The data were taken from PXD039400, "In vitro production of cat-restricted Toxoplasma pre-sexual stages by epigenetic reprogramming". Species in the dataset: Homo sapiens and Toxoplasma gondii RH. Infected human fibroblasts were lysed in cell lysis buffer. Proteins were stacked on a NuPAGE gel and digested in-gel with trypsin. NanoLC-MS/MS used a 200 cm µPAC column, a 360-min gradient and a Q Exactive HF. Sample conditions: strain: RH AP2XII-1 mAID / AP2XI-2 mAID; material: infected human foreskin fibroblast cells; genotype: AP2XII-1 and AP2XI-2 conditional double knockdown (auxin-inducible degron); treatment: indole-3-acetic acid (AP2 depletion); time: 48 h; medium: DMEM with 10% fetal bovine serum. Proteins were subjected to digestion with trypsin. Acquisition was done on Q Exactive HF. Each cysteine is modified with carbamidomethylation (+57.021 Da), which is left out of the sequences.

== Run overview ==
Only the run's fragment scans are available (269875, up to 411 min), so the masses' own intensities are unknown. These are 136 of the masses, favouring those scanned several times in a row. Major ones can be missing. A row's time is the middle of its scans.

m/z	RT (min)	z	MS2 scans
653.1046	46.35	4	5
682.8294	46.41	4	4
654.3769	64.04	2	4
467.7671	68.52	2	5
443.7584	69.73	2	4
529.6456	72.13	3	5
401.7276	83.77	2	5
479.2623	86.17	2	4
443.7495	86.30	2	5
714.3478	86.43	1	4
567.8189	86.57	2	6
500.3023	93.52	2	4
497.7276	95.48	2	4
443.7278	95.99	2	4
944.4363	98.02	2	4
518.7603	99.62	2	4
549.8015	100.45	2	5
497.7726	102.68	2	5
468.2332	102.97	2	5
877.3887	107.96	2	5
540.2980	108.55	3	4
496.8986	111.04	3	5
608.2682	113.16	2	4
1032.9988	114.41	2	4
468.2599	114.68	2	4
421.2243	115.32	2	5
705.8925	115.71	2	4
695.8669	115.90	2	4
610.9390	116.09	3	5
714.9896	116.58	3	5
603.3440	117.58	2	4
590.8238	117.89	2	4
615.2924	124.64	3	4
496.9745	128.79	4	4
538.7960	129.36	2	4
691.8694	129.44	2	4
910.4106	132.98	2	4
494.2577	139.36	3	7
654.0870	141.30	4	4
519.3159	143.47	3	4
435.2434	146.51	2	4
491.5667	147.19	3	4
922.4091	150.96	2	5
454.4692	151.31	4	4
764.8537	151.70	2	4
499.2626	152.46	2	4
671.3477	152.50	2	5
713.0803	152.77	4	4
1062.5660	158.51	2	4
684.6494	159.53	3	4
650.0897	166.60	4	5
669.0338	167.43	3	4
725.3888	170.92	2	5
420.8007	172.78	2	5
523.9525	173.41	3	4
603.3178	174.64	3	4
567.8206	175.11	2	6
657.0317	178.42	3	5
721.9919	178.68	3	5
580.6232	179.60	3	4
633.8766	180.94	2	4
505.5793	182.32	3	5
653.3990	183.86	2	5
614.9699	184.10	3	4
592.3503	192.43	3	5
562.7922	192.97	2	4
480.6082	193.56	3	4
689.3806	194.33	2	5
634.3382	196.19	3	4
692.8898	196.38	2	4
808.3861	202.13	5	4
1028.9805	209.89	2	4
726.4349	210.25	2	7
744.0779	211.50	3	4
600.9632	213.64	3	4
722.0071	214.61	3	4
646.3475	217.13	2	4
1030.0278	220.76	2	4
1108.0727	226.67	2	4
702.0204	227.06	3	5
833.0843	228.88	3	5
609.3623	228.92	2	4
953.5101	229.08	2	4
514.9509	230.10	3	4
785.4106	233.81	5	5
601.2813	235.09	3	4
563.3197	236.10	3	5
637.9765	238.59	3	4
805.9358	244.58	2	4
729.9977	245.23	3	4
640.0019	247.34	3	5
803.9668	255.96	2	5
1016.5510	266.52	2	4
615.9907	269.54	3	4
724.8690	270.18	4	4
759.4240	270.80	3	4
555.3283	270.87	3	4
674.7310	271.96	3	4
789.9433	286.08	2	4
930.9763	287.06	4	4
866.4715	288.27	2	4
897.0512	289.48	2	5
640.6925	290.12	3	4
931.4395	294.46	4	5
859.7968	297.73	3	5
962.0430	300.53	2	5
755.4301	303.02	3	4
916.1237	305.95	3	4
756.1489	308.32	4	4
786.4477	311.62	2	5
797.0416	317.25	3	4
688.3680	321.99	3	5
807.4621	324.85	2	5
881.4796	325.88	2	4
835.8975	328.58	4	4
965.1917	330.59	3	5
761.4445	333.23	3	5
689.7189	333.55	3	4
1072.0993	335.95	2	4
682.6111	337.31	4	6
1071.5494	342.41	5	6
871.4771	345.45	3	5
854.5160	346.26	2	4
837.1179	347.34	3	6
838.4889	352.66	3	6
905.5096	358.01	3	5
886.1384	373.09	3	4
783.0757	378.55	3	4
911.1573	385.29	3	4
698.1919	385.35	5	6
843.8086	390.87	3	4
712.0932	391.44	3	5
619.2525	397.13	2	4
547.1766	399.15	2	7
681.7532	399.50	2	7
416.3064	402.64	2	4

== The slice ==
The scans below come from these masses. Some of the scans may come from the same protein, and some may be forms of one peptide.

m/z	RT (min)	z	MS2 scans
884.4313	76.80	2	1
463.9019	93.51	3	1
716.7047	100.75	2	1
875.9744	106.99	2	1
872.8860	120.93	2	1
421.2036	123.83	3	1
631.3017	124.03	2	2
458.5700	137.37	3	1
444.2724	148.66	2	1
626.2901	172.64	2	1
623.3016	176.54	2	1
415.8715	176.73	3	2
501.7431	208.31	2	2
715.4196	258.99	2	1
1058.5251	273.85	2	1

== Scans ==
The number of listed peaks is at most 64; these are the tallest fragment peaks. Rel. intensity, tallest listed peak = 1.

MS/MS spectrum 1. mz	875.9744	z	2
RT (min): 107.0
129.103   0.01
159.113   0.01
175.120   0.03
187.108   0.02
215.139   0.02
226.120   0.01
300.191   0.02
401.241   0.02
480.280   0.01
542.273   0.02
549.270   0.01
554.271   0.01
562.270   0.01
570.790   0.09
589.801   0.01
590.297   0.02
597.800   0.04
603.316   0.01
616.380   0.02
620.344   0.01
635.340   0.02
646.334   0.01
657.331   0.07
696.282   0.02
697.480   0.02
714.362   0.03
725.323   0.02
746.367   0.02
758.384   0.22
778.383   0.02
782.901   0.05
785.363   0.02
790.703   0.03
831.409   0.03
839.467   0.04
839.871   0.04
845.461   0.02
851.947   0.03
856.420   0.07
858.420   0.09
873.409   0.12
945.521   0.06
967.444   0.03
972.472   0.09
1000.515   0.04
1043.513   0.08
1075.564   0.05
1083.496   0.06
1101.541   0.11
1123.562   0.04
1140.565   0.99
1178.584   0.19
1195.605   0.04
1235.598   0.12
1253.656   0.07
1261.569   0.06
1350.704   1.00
Marked peaks: 175.120 -> y1, 657.331 -> y6, 758.384 -> y7, 873.409 -> y8, 972.472 -> y9, 1043.513 -> y10, 1140.565 -> y11, 570.790 -> y11^2+, 1253.656 -> y12, 1350.704 -> y13, 187.108 -> b2, 300.191 -> b3, 401.241 -> b4, 542.273 -> y5-H2O, 562.270 -> y11-NH3^2+, 480.280 -> b5-H2O, 159.113 -> a2, 215.139 -> LT internal, 226.120 -> PQ internal
Proposed peptides:
1) SVLTPLPAVDTPQGAER [0.99]

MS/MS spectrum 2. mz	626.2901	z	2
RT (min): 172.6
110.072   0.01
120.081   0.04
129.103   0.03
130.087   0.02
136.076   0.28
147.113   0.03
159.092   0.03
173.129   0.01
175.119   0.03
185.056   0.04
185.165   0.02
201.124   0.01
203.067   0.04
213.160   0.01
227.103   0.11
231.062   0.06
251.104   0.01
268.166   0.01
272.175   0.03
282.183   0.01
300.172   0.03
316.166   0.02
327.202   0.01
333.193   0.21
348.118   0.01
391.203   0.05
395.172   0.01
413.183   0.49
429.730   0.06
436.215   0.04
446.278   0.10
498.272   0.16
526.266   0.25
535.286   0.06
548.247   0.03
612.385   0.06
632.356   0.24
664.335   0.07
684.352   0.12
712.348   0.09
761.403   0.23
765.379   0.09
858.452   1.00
Marked peaks: 147.113 -> y1, 333.193 -> y2, 446.278 -> y3, 632.356 -> y4, 761.403 -> y5, 858.452 -> y6, 429.730 -> y6^2+, 231.062 -> b2, 129.103 -> y1-H2O, 130.087 -> y1-NH3, 316.166 -> y2-NH3, 203.067 -> a2, 227.103 -> PE internal, 272.175 -> WI-CO internal, 300.172 -> WI internal, 395.172 -> PEW-H2O internal, 413.183 -> PEW internal, 526.266 -> PEWI internal, 712.348 -> PEWIW internal, 136.076 -> imm(Y), 159.092 -> imm(W)
Proposed peptides:
1) DDYPEWIWK [0.99]

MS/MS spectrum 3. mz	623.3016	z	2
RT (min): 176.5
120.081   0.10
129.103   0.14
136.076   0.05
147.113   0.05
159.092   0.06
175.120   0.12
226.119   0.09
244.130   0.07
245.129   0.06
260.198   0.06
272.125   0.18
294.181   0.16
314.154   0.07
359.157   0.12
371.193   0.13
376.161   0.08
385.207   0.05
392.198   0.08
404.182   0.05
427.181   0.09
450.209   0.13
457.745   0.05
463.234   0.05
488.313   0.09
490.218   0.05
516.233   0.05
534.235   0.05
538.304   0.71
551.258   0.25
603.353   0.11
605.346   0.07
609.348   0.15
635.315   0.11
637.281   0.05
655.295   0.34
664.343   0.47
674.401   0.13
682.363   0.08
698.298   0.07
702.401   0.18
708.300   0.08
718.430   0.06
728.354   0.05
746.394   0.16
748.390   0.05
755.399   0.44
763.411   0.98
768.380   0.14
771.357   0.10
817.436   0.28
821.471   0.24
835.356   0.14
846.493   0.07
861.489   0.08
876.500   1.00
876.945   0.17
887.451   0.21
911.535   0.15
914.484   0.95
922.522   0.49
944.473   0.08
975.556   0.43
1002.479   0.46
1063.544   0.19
Marked peaks: 147.113 -> y1, 294.181 -> y2, 538.304 -> y4, 609.348 -> y5, 887.451 -> y7, 1002.479 -> y8, 244.130 -> b2, 359.157 -> b3, 708.300 -> b6, 129.103 -> y1-H2O, 226.119 -> b2-H2O, 120.081 -> imm(F)
Proposed peptides:
1) DKDMFAPFFK [0.99]
Further peaks fit a co-eluting peptide: MSLPDVDLDLK, 2+, precursor 623.33. Ions: 260.198 -> y2, 488.313 -> y4, 702.401 -> y6, 817.436 -> y7, 914.484 -> y8

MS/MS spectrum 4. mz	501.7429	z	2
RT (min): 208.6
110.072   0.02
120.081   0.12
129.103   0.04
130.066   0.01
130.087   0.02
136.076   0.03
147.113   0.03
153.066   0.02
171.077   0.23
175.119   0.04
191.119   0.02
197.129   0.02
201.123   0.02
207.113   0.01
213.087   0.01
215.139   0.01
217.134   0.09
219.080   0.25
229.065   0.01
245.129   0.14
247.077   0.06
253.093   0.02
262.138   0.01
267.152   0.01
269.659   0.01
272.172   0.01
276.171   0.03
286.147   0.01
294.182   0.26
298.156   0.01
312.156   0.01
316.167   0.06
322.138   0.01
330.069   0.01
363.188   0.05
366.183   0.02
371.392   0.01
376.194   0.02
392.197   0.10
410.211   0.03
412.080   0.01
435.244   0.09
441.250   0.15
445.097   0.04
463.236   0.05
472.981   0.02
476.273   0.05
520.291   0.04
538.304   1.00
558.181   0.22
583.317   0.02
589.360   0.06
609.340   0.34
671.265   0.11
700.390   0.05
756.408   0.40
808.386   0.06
Against scan 3, the neutral mass is about 243.12 Da lighter. The peaks in common include scan 3's y1, y2, y4 and y5.
Marked peaks: 147.113 -> y1, 294.182 -> y2, 441.250 -> y3, 538.304 -> y4, 269.659 -> y4^2+, 609.340 -> y5, 756.408 -> y6, 247.077 -> b2, 129.103 -> y1-H2O, 130.087 -> y1-NH3, 276.171 -> y2-H2O, 520.291 -> y4-H2O, 229.065 -> b2-H2O, 219.080 -> a2, 217.134 -> PF-CO internal, 245.129 -> PF internal, 316.167 -> FAP internal, 392.197 -> PFF internal, 463.236 -> FAPF internal, 120.081 -> imm(F)
Proposed peptides:
1) DMFAPFFK [0.99]

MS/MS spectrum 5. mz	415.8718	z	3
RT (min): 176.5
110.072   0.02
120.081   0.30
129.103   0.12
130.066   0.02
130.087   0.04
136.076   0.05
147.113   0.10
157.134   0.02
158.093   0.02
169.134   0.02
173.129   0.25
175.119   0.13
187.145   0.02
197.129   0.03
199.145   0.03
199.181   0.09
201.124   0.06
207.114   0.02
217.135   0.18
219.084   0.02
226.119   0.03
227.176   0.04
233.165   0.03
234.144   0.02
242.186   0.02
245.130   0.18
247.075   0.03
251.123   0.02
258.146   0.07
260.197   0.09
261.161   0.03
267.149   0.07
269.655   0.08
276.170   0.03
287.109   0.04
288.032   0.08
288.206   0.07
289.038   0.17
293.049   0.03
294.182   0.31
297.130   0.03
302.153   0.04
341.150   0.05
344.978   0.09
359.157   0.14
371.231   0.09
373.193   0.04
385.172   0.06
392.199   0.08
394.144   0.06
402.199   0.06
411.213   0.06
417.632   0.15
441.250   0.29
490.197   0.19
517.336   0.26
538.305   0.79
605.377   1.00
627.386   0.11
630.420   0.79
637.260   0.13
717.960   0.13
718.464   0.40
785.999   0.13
Same neutral mass as scan 3, in a different charge state and at about the same time. Shared peaks include scan 3's b3, y1, y2 and y4.
Marked peaks: 147.113 -> y1, 294.182 -> y2, 441.250 -> y3, 538.305 -> y4, 269.655 -> y4^2+, 359.157 -> b3, 490.197 -> b4, 637.260 -> b5, 129.103 -> y1-H2O, 130.087 -> y1-NH3, 276.170 -> y2-H2O, 226.119 -> b2-H2O, 341.150 -> b3-H2O, 392.199 -> PFF internal, 394.144 -> DMF internal, 120.081 -> imm(F)
Proposed peptides:
1) DKDMFAPFFK [0.99]

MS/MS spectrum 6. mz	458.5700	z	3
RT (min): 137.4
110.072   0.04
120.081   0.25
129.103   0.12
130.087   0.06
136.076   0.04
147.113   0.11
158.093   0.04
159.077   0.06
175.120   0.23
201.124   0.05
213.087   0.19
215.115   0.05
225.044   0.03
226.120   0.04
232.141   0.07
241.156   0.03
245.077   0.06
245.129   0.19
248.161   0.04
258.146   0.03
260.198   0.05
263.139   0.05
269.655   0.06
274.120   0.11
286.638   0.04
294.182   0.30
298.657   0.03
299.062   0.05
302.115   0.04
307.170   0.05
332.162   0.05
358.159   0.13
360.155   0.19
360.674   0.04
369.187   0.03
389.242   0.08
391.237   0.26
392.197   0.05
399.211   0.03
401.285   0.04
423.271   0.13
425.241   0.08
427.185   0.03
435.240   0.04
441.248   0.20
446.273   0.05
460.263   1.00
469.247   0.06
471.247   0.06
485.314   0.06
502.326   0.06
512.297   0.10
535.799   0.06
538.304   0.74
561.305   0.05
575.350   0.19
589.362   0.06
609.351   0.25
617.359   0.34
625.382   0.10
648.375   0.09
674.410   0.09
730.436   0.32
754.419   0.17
Compared with scan 5, this peptide measures about 128.09 Da heavier. Recurring here: that scan's y1, y2, y3, y4 and y4^2+.
Marked peaks: 147.113 -> y1, 294.182 -> y2, 441.248 -> y3, 538.304 -> y4, 269.655 -> y4^2+, 129.103 -> y1-H2O, 130.087 -> y1-NH3, 226.120 -> b2-H2O, 392.197 -> PFF internal, 120.081 -> imm(F)
Proposed peptides:
1) KDKDMFAPFFK [0.99]

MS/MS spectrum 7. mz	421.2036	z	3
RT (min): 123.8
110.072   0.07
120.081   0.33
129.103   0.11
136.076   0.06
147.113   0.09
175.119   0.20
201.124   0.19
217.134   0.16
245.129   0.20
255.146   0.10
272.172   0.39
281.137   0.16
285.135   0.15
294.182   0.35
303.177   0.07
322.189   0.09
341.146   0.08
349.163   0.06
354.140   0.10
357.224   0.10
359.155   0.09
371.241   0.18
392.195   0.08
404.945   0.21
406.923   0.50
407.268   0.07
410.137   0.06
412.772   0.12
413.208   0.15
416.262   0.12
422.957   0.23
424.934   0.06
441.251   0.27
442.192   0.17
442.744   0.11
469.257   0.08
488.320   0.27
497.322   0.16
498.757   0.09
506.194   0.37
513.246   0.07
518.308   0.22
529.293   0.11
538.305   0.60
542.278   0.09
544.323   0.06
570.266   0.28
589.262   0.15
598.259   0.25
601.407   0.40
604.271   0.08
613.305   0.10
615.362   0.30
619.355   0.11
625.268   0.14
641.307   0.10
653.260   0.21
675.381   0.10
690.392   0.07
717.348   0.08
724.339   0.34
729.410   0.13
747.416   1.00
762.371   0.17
Compared with scan 5, the neutral mass is about 16.00 Da heavier. The peaks in common include scan 5's b3, y1, y2, y3 and y4. Shifted by that mass: scan 5's b4 to 506.194, b5 to 653.260.
Marked peaks: 147.113 -> y1, 294.182 -> y2, 441.251 -> y3, 538.305 -> y4, 359.155 -> b3, 506.194 -> b4, 653.260 -> b5, 129.103 -> y1-H2O, 341.146 -> b3-H2O, 442.192 -> b4-CH4SO, 589.262 -> b5-CH4SO, 354.140 -> b6-NH3^2+, 625.268 -> a5, 392.195 -> PFF internal, 410.137 -> DM(ox)F internal, 120.081 -> imm(F)
Proposed peptides:
1) DKDM(ox)FAPFFK [0.99]
Further peaks fit a co-eluting peptide: DLFHGATFVPR, 3+, precursor 420.56. Ions: 175.119 -> y1, 272.172 -> y2, 371.241 -> y3, 513.246 -> b4, 518.308 -> y4, 570.266 -> b5, 619.355 -> y5, 641.307 -> b6, 690.392 -> y6, 747.416 -> y7

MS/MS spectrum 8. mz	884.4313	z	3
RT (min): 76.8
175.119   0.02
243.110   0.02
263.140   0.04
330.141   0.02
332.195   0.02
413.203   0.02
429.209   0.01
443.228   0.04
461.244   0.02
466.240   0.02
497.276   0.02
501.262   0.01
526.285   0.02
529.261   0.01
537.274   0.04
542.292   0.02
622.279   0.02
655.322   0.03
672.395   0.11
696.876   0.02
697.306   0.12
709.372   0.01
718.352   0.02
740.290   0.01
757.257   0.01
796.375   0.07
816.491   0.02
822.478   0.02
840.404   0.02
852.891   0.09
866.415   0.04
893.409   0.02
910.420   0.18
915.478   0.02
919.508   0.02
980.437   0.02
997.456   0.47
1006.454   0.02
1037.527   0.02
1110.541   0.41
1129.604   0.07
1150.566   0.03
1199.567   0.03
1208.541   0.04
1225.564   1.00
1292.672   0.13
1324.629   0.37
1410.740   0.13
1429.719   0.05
Marked peaks: none made
Proposed peptides: not identified

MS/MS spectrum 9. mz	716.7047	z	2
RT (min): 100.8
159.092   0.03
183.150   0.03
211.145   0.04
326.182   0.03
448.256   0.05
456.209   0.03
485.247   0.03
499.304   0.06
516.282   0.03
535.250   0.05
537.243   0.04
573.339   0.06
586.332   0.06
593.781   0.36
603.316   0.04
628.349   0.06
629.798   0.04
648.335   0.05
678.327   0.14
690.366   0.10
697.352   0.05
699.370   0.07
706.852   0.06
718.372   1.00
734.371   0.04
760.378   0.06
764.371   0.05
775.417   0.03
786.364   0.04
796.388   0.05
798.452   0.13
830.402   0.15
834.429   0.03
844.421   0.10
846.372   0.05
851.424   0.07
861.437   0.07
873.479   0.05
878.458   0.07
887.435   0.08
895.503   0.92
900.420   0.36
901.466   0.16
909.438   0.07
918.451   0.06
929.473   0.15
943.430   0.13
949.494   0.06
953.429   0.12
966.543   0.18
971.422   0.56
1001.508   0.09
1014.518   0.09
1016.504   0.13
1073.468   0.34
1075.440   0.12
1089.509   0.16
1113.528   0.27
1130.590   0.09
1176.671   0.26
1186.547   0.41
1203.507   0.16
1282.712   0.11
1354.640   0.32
Marked peaks: none made
Proposed peptides: unassigned

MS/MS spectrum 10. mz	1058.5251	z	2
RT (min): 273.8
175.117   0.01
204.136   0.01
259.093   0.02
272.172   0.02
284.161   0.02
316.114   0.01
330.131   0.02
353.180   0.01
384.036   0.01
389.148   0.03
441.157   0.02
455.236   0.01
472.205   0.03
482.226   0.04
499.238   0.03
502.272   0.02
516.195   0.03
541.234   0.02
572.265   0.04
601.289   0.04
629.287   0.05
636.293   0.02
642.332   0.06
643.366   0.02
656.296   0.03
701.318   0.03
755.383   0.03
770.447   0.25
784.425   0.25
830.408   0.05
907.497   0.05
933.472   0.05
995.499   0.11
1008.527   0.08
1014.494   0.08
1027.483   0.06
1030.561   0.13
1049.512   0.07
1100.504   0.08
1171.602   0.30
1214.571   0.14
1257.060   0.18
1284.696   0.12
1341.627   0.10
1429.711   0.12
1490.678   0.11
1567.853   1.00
Marked peaks: 175.117 -> y1, 272.172 -> y2, 1171.602 -> y11, 830.408 -> b8, 656.296 -> b7-H2O, 1049.512 -> precursor-H2O^2+
Proposed peptides:
1) ESDASALRDNERTAVATGPR [0.60]

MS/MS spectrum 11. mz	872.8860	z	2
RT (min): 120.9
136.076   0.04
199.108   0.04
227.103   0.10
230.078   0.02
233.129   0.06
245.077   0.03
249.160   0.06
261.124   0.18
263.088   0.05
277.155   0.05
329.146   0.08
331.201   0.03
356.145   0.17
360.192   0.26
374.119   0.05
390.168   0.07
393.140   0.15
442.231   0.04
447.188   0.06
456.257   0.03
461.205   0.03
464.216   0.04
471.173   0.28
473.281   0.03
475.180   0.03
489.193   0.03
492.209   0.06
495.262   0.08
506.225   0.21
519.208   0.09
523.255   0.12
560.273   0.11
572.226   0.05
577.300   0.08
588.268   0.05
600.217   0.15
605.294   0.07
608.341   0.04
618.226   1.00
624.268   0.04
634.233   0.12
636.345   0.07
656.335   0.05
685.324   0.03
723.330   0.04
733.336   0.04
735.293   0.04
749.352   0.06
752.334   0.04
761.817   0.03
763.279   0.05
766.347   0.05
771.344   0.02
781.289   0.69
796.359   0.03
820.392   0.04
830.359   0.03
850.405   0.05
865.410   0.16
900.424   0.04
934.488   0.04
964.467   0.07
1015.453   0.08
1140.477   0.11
Marked peaks: 263.088 -> y2, 618.226 -> y5, 781.289 -> y6, 1140.477 -> y9, 277.155 -> b2, 506.225 -> b4, 605.294 -> b5, 865.410 -> b7, 245.077 -> y2-H2O, 374.119 -> y3-H2O, 600.217 -> y5-H2O, 763.279 -> y6-H2O, 588.268 -> b5-NH3, 685.324 -> b6-NH3, 249.160 -> a2, 577.300 -> a5, 199.108 -> PE-CO internal, 227.103 -> PE internal, 230.078 -> ND internal, 233.129 -> PY-CO internal, 261.124 -> PY internal, 329.146 -> NDV internal, 356.145 -> PEE internal, 360.192 -> VPY internal, 390.168 -> YPE internal, 393.140 -> YND internal, 471.173 -> PEED internal, 492.209 -> YNDV internal, 519.208 -> YPEE internal, 523.255 -> PYVY internal, 749.352 -> PYVYPE internal, 136.076 -> imm(Y)
Proposed peptides:
1) LYNDVPYVYPEEDE [0.99]

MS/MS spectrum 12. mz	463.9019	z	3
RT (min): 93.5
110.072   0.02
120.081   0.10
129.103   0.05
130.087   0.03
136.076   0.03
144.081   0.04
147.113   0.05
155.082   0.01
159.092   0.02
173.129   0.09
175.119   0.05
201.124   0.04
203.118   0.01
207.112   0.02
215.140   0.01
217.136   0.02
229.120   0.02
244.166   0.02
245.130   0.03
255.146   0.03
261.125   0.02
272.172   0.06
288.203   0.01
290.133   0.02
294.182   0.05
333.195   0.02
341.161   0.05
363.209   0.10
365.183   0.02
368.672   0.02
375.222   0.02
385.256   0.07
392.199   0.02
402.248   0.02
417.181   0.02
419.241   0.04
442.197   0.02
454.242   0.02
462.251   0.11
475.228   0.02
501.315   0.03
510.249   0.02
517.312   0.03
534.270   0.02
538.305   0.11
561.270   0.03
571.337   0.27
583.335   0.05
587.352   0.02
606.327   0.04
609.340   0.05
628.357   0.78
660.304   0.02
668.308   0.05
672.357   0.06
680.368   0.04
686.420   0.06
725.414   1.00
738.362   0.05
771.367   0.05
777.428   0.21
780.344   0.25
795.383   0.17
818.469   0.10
Relative to scan 6, the neutral mass is about 16.00 Da heavier. Recurring here: scan 6's y1, y2 and y4.
Marked peaks: 147.113 -> y1, 294.182 -> y2, 538.305 -> y4, 609.340 -> y5, 475.228 -> b8^2+, 129.103 -> y1-H2O, 130.087 -> y1-NH3, 120.081 -> imm(F)
Proposed peptides:
1) KDKDM(ox)FAPFFK [0.90]
Further peaks fit a co-eluting peptide: TVPGWLPR, 2+, precursor 463.27. Ions: 175.119 -> y1, 201.124 -> b2, 272.172 -> y2, 385.256 -> y3, 571.337 -> y4, 628.357 -> y5, 725.414 -> y6

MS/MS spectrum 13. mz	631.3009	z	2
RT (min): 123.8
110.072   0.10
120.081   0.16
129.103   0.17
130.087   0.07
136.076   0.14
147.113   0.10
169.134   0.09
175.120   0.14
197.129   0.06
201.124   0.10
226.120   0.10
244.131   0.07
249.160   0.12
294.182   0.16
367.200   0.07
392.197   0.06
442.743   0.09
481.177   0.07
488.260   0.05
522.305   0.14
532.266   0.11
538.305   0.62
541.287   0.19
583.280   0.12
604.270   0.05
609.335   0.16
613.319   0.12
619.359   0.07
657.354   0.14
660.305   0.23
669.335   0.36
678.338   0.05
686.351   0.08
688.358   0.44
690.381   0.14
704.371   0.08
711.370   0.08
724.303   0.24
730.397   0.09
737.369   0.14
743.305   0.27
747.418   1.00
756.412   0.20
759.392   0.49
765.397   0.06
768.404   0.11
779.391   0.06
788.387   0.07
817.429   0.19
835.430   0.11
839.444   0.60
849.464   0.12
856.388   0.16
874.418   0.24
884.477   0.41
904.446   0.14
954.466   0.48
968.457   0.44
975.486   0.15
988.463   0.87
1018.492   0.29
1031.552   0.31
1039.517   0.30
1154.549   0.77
The same neutral mass as scan 7, in a different charge state and at about the same time. Recurring here: that scan's y1, y2 and y4.
Marked peaks: 147.113 -> y1, 294.182 -> y2, 538.305 -> y4, 609.335 -> y5, 756.412 -> y6, 244.131 -> b2, 724.303 -> b6, 129.103 -> y1-H2O, 130.087 -> y1-NH3, 839.444 -> y7-CH4SO, 226.120 -> b2-H2O, 660.305 -> b6-CH4SO, 120.081 -> imm(F)
Proposed peptides:
1) DKDM(ox)FAPFFK [0.90]

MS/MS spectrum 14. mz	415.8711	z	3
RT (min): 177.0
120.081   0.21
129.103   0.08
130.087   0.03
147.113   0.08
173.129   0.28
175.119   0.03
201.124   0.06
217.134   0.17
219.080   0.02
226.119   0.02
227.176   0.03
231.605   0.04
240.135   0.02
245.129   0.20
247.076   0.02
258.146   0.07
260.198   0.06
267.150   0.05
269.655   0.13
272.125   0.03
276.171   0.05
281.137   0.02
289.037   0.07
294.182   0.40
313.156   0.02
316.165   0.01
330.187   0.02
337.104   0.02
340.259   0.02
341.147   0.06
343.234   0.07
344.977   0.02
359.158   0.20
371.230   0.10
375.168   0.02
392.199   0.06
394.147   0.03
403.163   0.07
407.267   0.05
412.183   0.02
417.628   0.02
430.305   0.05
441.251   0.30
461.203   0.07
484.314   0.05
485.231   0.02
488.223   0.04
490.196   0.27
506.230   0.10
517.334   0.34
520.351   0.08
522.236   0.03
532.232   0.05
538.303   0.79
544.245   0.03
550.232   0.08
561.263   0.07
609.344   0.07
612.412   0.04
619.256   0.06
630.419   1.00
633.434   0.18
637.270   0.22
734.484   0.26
Same precursor as scan 5. Shared peaks include that scan's b3, b4, b5, y1, y2, y3, y4 and y4^2+.
Marked peaks: 147.113 -> y1, 294.182 -> y2, 441.251 -> y3, 538.303 -> y4, 269.655 -> y4^2+, 609.344 -> y5, 359.158 -> b3, 490.196 -> b4, 637.270 -> b5, 129.103 -> y1-H2O, 130.087 -> y1-NH3, 276.171 -> y2-H2O, 226.119 -> b2-H2O, 341.147 -> b3-H2O, 619.256 -> b5-H2O, 316.165 -> FAP internal, 375.168 -> KDM internal, 392.199 -> PFF internal, 394.147 -> DMF internal, 522.236 -> KDMF internal, 120.081 -> imm(F)
Proposed peptides:
1) DKDMFAPFFK [0.99]

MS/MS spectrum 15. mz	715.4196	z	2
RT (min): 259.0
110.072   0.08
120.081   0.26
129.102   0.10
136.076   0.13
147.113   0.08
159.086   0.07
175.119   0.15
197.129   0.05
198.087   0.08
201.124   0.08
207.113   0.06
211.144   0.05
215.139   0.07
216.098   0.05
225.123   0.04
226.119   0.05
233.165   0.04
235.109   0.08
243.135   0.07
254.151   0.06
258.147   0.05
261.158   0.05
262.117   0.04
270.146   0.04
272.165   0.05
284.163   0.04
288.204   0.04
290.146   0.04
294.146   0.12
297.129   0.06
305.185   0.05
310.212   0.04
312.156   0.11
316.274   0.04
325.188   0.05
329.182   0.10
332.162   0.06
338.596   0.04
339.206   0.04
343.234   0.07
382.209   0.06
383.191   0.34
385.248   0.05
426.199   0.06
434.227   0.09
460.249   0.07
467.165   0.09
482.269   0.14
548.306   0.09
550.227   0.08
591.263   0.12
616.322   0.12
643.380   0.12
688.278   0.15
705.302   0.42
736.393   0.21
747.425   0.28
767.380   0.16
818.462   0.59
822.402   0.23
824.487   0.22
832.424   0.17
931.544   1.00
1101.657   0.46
Marked peaks: 147.113 -> y1, 305.185 -> y3, 434.227 -> y4, 747.425 -> y7, 818.462 -> y8, 931.544 -> y9, 1101.657 -> y11, 216.098 -> b2, 329.182 -> b3, 129.102 -> y1-H2O, 201.124 -> y2-NH3, 198.087 -> b2-H2O, 312.156 -> b3-NH3, 382.209 -> b4-H2O, 383.191 -> b4-NH3, 215.139 -> IE-CO internal, 225.123 -> IE-H2O internal, 243.135 -> IE internal, 385.248 -> LASL internal
Proposed peptides:
1) QSIAVLASLIESAK [0.99]

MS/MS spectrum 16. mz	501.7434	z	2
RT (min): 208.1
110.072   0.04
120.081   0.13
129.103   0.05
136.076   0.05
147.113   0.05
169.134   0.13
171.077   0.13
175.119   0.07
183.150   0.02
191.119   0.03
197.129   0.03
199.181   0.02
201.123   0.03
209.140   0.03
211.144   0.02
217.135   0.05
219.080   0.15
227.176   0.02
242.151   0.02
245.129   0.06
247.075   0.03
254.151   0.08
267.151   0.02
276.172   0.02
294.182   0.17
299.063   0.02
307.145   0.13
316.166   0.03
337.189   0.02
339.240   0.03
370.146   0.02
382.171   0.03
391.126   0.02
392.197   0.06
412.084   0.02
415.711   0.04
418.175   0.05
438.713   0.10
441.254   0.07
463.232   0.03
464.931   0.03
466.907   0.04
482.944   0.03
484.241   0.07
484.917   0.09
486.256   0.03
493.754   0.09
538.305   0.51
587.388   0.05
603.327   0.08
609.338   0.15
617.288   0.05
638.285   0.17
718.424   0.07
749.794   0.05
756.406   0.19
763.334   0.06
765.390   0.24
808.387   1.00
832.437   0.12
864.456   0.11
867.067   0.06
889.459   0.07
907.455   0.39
The same precursor as scan 4. The peaks in common include scan 4's b2, y1, y2, y3, y4, y5 and y6.
Marked peaks: 147.113 -> y1, 294.182 -> y2, 441.254 -> y3, 538.305 -> y4, 609.338 -> y5, 756.406 -> y6, 247.075 -> b2, 129.103 -> y1-H2O, 276.172 -> y2-H2O, 219.080 -> a2, 316.166 -> FAP internal, 392.197 -> PFF internal, 463.232 -> FAPF internal, 120.081 -> imm(F)
Proposed peptides:
1) DMFAPFFK [0.99]

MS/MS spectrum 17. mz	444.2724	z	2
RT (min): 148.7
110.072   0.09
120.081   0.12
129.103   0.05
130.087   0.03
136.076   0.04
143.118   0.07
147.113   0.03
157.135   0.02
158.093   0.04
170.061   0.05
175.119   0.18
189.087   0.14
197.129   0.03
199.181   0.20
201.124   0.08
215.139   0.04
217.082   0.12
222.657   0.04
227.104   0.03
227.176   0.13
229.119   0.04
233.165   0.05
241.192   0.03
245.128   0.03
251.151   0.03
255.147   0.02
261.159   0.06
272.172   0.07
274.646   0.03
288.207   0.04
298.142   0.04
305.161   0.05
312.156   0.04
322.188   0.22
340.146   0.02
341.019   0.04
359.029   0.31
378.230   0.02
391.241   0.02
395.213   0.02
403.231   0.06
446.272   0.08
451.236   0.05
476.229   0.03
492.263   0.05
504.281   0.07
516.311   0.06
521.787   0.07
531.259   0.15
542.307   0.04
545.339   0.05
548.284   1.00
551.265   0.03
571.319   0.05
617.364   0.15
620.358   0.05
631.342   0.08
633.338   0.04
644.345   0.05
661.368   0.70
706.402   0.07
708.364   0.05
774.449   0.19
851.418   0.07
Marked peaks: 175.119 -> y1, 322.188 -> y2, 451.236 -> y3, 548.284 -> y4, 274.646 -> y4^2+, 661.368 -> y5, 774.449 -> y6, 227.176 -> b2, 158.093 -> y1-NH3, 305.161 -> y2-NH3, 531.259 -> y4-NH3, 644.345 -> y5-NH3, 199.181 -> a2, 227.104 -> PE internal, 120.081 -> imm(F)
Proposed peptides:
1) LLLPEFR [0.99]

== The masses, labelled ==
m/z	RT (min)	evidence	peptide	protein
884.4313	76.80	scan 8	unlabelled	-
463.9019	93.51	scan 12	KDKDM(ox)FAPFFK	Ubiquinol-cytochrome C family reductase UQCRX/QCR9-like protein (A0A125YZ24)
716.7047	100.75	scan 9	unlabelled	-
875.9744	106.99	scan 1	SVLTPLPAVDTPQGAER	SAC3/GANP/THP3 conserved domain-containing protein (A0A7J6KD12)
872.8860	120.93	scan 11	LYNDVPYVYPEEDE	Ubiquinol-cytochrome C family reductase UQCRX/QCR9-like protein (A0A125YZ24)
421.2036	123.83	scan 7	DKDM(ox)FAPFFK	Ubiquinol-cytochrome C family reductase UQCRX/QCR9-like protein (A0A125YZ24)
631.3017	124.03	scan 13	DKDM(ox)FAPFFK	Ubiquinol-cytochrome C family reductase UQCRX/QCR9-like protein (A0A125YZ24)
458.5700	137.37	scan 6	KDKDMFAPFFK	Ubiquinol-cytochrome C family reductase UQCRX/QCR9-like protein (A0A125YZ24)
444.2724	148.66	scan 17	LLLPEFR	SAC3/GANP/THP3 conserved domain-containing protein (A0A7J6KD12)
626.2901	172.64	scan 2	DDYPEWIWK	Ubiquinol-cytochrome C family reductase UQCRX/QCR9-like protein (A0A125YZ24)
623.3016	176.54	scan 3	DKDMFAPFFK	Ubiquinol-cytochrome C family reductase UQCRX/QCR9-like protein (A0A125YZ24)
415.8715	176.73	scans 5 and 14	DKDMFAPFFK	Ubiquinol-cytochrome C family reductase UQCRX/QCR9-like protein (A0A125YZ24)
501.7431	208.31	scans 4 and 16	DMFAPFFK	Ubiquinol-cytochrome C family reductase UQCRX/QCR9-like protein (A0A125YZ24)
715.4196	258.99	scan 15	QSIAVLASLIESAK	SAC3/GANP/THP3 conserved domain-containing protein (A0A7J6KD12)
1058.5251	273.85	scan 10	ESDASALRDNERTAVATGPR (uncertain)	SAC3/GANP/THP3 conserved domain-containing protein (A0A7J6KD12), if the peptide is right

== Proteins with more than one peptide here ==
- Scans 1, 15 and 17: 3 peptides of SAC3/GANP/THP3 conserved domain-containing protein (TGRH88_008440, A0A7J6KD12, Toxoplasma gondii). These scans cover residues 1154-1170, 1454-1460 and 2482-2495 of its 2520 residues. Scan 10 may belong here too.
- Scans 2, 3, 4, 5, 6, 7, 11, 12, 13, 14 and 16: 5 peptides of Ubiquinol-cytochrome C family reductase UQCRX/QCR9-like protein (BN1205_047565, A0A125YZ24, Toxoplasma gondii). These scans cover residues 41-49, 56-66 and 115-128 of its 128 residues.